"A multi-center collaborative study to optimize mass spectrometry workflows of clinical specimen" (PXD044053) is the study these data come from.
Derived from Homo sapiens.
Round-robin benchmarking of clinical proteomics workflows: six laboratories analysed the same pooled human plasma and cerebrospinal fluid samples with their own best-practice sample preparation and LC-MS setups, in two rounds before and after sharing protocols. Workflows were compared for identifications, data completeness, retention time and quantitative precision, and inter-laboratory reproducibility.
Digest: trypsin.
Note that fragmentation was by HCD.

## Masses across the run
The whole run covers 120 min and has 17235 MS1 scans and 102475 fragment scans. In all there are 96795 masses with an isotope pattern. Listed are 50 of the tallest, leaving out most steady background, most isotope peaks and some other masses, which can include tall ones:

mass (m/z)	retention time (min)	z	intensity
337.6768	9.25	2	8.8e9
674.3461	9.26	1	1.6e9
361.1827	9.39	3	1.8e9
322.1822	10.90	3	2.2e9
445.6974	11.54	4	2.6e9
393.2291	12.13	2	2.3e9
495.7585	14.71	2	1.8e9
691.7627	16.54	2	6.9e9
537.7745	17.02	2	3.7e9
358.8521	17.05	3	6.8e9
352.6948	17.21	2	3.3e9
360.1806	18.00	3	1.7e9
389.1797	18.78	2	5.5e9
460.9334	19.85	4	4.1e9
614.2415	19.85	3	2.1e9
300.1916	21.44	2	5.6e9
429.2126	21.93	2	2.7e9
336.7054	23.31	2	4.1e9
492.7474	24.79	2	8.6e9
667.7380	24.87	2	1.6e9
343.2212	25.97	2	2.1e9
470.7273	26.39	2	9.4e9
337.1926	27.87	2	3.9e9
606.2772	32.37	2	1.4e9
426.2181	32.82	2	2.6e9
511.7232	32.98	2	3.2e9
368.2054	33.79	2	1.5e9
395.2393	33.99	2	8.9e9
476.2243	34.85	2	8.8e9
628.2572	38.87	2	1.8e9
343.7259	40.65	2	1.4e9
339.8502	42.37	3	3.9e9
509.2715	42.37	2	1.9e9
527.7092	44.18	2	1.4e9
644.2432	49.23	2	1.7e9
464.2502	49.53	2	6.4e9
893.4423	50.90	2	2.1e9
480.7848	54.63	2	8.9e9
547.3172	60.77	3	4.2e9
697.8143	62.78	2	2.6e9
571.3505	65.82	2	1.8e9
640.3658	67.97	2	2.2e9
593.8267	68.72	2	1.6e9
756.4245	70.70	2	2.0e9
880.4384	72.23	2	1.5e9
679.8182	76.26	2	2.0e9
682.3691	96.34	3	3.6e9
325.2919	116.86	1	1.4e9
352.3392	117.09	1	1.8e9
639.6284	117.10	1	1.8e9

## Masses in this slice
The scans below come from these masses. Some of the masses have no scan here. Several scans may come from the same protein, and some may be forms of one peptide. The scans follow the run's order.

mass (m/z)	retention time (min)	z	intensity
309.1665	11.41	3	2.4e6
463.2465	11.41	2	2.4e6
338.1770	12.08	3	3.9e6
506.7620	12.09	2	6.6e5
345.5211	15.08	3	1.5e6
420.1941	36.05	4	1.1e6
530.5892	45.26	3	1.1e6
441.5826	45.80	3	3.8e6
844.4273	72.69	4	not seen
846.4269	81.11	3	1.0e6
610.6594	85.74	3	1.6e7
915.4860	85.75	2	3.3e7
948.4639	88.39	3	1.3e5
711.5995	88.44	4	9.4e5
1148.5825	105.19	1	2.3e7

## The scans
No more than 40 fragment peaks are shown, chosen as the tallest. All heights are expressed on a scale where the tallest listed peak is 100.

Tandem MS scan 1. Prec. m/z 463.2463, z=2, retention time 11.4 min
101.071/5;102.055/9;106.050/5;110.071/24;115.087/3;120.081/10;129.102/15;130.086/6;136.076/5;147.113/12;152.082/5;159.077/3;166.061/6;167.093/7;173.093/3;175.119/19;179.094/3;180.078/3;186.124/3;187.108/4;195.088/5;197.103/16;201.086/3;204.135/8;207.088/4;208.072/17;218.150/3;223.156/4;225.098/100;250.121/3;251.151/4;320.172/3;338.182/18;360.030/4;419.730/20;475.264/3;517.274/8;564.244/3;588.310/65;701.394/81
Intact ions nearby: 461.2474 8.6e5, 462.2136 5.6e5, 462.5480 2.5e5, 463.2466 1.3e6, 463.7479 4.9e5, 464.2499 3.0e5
Fragment ions: 175.119 y1 +R, 517.274 y4 +NVE, 588.310 y5 +A, 701.394 y6 +I, 419.730 y7 2+ +H, 225.098 b2 +SH, 338.182 b3 +I, 207.088 b2-H2O, 320.172 b3-H2O, 197.103 a2, 223.156 int(HI-CO), 251.151 int(HI), 102.055 immonium E, 110.071 immonium H
Assignment: SHIANVER
Chance of being right: 0.99

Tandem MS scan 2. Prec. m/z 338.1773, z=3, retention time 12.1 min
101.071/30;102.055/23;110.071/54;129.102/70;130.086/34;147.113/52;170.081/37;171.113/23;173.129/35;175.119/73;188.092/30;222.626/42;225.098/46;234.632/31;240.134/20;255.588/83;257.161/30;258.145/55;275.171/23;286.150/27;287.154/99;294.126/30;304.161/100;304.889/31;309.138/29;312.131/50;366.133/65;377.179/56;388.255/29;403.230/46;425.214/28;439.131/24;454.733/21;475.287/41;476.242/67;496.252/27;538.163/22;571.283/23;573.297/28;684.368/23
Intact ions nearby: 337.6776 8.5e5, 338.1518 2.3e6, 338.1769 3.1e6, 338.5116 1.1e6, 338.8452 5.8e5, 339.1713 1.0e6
Against scan 1, this peptide measures about 87.03 Da heavier. Shared peaks include that scan's y1. Shifted by that mass: that scan's b2 to 312.131 (b3 here), b3 to 425.214 (b4 here).
Fragment ions: 175.119 y1 +R, 304.161 y2 +E, 403.230 y3 +V, 312.131 b3 +SSH, 425.214 b4 +I, 496.252 b5 +A, 286.150 y2-H2O, 571.283 y5-NH3, 684.368 y6-NH3, 454.733 y8-NH3 2+, 102.055 immonium E, 110.071 immonium H
Assignment: SSHIANVER
Chance of being right: 0.98

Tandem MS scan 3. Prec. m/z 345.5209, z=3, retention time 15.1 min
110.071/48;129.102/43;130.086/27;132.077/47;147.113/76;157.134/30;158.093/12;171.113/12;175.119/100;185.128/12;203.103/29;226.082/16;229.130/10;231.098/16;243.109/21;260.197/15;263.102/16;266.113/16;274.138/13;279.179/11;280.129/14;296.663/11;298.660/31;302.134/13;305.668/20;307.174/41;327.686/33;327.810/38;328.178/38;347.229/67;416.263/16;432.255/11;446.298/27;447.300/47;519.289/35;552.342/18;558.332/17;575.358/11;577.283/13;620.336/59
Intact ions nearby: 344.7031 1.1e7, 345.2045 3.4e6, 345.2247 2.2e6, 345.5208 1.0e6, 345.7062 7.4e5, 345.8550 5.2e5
Fragment ions: 175.119 y1 +R, 432.255 y3 +AK[Carboxymethyl], 519.289 y4 +S, 620.336 y5 +T, 231.098 b2 +TE, 302.134 b3 +A, 158.093 y1-NH3, 203.103 a2, 274.138 a3
Assignment: TEALTSAK[Carboxymethyl]R
Chance of being right: 0.75

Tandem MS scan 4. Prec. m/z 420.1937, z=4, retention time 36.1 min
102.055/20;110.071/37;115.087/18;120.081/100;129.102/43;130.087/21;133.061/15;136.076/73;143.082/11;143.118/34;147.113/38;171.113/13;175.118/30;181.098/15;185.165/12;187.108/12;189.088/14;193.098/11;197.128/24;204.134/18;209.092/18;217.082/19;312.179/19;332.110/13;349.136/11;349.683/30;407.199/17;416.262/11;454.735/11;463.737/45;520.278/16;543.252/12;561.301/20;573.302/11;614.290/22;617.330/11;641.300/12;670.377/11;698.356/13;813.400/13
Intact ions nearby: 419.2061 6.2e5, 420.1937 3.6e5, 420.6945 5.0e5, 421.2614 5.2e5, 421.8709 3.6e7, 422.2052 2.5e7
Fragment ions: 147.113 y1 +K, 204.134 y2 +G, 561.301 y5 +GK[Carbamidomethyl]D, 698.356 y6 +H, 349.683 y6 2+, 813.400 y7 +D, 407.199 y7 2+, 463.737 y8 2+ +L, 520.278 y9 2+ +I, 217.082 b2 +SE, 332.110 b3 +D, 129.102 y1-H2O, 130.087 y1-NH3, 187.108 y2-NH3, 454.735 y8-H2O 2+, 189.088 a2, 102.055 immonium E, 110.071 immonium H, 120.081 immonium F
Assignment: SEDC[Carbamidomethyl]FILDHGK[Carbamidomethyl]DGK
Chance of being right: 0.65
Close rivals: SEDC[Carbamidomethyl]FILDHGKD[Carbamidomethyl]GK (confidence 0.05)
The site of the modification is ambiguous.

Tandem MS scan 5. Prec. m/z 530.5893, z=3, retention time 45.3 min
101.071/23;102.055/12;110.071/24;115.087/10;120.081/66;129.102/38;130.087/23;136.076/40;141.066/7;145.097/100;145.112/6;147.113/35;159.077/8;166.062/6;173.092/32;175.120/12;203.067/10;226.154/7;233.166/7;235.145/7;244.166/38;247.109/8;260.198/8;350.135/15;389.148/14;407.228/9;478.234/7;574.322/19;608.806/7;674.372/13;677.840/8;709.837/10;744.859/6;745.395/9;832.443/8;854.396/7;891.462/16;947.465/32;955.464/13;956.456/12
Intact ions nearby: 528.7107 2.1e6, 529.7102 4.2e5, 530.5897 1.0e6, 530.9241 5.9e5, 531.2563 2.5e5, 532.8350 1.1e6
Fragment ions: 147.113 y1 +K, 244.166 y2 +P, 407.228 y3 +Y, 854.396 y6 +K[Carbamidomethyl]M[Oxidation]D, 955.464 y7 +T, 478.234 y7 2+, 744.859 y12 2+, 173.092 b2 +TA, 129.102 y1-H2O, 130.087 y1-NH3, 226.154 y2-H2O, 891.462 y7-CH4SO, 145.097 a2, 141.066 int(AS-H2O), 159.077 int(AS), 203.067 int(SD), 350.135 int(SDF), 120.081 immonium F, 136.076 immonium Y
Assignment: TASDFITK[Carbamidomethyl]M[Oxidation]DYPK
Chance of being right: 0.70
Close rivals: TASDFITKM[Oxidation]D[Carbamidomethyl]YPK (confidence 0.05)
The site of the modification is ambiguous.

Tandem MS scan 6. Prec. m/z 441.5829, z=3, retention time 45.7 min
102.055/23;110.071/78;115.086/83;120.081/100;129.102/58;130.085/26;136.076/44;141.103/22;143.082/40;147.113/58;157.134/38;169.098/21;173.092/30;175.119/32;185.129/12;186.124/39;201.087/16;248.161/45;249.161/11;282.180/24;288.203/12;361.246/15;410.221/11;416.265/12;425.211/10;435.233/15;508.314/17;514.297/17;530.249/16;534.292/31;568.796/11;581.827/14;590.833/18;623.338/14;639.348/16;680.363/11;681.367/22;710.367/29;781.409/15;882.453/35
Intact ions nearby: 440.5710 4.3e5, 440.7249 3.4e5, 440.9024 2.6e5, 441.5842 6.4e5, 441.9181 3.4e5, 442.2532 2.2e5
Fragment ions: 147.113 y1 +K, 248.161 y2 +T, 361.246 y3 +I, 508.314 y4 +F, 623.338 y5 +D, 710.367 y6 +S, 781.409 y7 +A, 882.453 y8 +T, 534.292 y9 2+ +K[Carbamidomethyl], 590.833 y10 2+ +L, 143.082 b2 +AA, 129.102 y1-H2O, 130.085 y1-NH3, 581.827 y10-H2O 2+, 115.086 a2, 157.134 int(AL-CO), 173.092 int(TA), 185.129 int(AL), 120.081 immonium F
Assignment: AALK[Carbamidomethyl]TASDFITK
Chance of being right: 0.90

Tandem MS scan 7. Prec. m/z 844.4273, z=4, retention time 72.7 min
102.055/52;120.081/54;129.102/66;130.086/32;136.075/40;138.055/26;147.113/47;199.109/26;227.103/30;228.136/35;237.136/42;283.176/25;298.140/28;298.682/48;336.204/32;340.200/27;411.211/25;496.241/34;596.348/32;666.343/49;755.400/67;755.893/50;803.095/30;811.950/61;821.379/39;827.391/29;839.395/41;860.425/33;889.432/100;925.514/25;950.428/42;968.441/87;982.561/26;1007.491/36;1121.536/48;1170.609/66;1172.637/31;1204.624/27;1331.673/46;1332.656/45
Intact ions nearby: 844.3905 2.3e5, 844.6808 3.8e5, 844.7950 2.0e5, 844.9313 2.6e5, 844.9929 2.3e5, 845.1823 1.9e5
Fragment ions: 147.113 y1 +K, 889.432 y9, 1170.609 y12 +PAL, 755.400 y15 2+ +GPK[Carbamidomethyl], 811.950 y16 2+ +L, 925.514 y18 2+ +QV, 803.095 y23 3+, 237.136 b2 +VH, 336.204 b3 +V, 839.395 b8, 968.441 b9 +E, 827.391 b15 2+, 129.102 y1-H2O, 130.086 y1-NH3, 821.379 b8-H2O, 950.428 b9-H2O, 199.109 int(EP-CO), 227.103 int(EP), 228.136 int(QV), 283.176 int(PK[Carbamidomethyl]), 298.140 int(PEA), 340.200 int(GPK[Carbamidomethyl]), 102.055 immonium E
Assignment: VHVSEEGTEPEAM[Oxidation]LQVLGPK[Carbamidomethyl]PALPAGTEDTAK
Chance of being right: 0.35

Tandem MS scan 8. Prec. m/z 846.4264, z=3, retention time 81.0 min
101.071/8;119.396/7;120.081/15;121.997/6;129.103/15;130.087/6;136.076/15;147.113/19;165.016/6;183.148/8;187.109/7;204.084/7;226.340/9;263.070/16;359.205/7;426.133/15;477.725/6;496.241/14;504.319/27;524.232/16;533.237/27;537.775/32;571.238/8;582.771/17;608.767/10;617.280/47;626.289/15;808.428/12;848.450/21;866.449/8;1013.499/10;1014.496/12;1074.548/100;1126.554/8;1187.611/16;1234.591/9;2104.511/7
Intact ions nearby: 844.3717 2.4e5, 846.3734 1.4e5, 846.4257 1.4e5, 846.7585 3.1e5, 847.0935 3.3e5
Fragment ions: 147.113 y1 +K, 504.319 y4 +PLF, 848.450 y8, 1074.548 y10 +PE, 537.775 y10 2+, 263.070 b2 +M[Oxidation]D, 426.133 b3 +Y, 533.237 b8 2+, 582.771 b9 2+ +V, 626.289 b10 2+ +S, 129.103 y1-H2O, 130.087 y1-NH3, 524.232 b8-H2O 2+, 617.280 b10-H2O 2+, 187.109 int(VS), 571.238 int(PEGGET), 101.071 immonium Q, 120.081 immonium F, 136.076 immonium Y
Assignment: M[Oxidation]DYPK[Carbamidomethyl]QTQVSVLPEGGETPLFK
Chance of being right: 0.35

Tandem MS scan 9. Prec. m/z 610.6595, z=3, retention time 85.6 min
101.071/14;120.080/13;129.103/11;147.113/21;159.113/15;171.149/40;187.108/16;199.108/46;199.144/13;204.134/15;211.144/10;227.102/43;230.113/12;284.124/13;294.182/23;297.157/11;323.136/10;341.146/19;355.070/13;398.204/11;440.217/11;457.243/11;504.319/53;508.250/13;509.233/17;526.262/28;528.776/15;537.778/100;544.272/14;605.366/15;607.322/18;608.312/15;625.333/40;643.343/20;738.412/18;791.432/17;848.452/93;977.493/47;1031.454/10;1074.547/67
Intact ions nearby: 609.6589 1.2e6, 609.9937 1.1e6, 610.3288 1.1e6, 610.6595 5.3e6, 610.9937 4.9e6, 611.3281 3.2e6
Fragment ions: 147.113 y1 +K, 294.182 y2 +F, 204.134 y3 2+ +L, 504.319 y4 +P, 605.366 y5 +T, 791.432 y7 +GE, 848.452 y8 +G, 977.493 y9 +E, 1074.547 y10 +P, 537.778 y10 2+, 230.113 b2 +QT, 457.243 b4 +QV, 544.272 b5 +S, 643.343 b6 +V, 129.103 y1-H2O, 528.776 y10-H2O 2+, 341.146 b3-NH3, 440.217 b4-NH3, 526.262 b5-H2O, 625.333 b6-H2O, 738.412 b7-H2O, 101.071 a1, 159.113 int(VS-CO), 187.108 int(VS), 199.108 int(TP), 211.144 int(LP), 227.102 int(PE), 284.124 int(PEG), 120.080 immonium F
Assignment: QTQVSVLPEGGETPLFK
Chance of being right: 0.99

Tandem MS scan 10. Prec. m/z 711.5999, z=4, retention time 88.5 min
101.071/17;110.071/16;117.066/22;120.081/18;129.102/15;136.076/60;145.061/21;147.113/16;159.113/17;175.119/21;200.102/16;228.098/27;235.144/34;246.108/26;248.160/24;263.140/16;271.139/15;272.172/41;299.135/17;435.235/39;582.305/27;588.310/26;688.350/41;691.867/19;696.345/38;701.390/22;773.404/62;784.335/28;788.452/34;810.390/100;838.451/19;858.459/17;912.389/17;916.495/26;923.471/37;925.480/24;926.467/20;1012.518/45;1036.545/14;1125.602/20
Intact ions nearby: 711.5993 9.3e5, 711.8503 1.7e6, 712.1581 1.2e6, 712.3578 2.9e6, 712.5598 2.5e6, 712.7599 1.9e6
Compared with scan 1, this peptide measures about 1917.89 Da heavier. Shared peaks include that scan's y1, y5 and y6.
Fragment ions: 175.119 y1 +R, 588.310 y5, 701.390 y6 +I, 838.451 y7 +H, 925.480 y8 +S, 1012.518 y9 +S, 1125.602 y10 +L, 688.350 y12 2+ +SY, 773.404 y14 2+ +GL, 858.459 y16 2+ +GL, 784.335 b6, 912.389 b7 +Q, 101.071 immonium Q, 110.071 immonium H, 136.076 immonium Y
Assignment: NWRDPDQTDGLGLSYLSSHIANVER
Chance of being right: 0.99

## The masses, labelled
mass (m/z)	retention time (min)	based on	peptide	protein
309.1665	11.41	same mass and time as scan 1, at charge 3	SHIANVER	GSN
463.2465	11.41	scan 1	SHIANVER	GSN
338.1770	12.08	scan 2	SSHIANVER	GSN
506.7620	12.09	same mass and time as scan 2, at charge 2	SSHIANVER	GSN
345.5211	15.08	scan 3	TEALTSAK[Carboxymethyl]R (uncertain)	GSN, if the peptide is right
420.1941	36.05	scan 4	SEDC[Carbamidomethyl]FILDHGK[Carbamidomethyl]DGK (uncertain)	GSN, if the peptide is right
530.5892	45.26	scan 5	TASDFITK[Carbamidomethyl]M[Oxidation]DYPK (uncertain)	GSN, if the peptide is right
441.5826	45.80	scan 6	AALK[Carbamidomethyl]TASDFITK	GSN
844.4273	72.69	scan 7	VHVSEEGTEPEAM[Oxidation]LQVLGPK[Carbamidomethyl]PALPAGTEDTAK (only a guess)	GSN, if the peptide is right
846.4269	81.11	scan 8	M[Oxidation]DYPK[Carbamidomethyl]QTQVSVLPEGGETPLFK (only a guess)	GSN, if the peptide is right
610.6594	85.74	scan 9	QTQVSVLPEGGETPLFK	GSN
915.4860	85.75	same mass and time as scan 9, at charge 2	QTQVSVLPEGGETPLFK	GSN
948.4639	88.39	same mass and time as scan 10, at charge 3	NWRDPDQTDGLGLSYLSSHIANVER	GSN
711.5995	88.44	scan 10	NWRDPDQTDGLGLSYLSSHIANVER	GSN
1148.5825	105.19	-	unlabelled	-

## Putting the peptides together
- Scans 1, 2, 6, 9 and 10: 5 peptides of Gelsolin (GSN, P06396). These scans cover residues 357-368, 374-390 and 395-419 of its 782 residues. Scans 3, 4, 5, 7 and 8 may belong here too.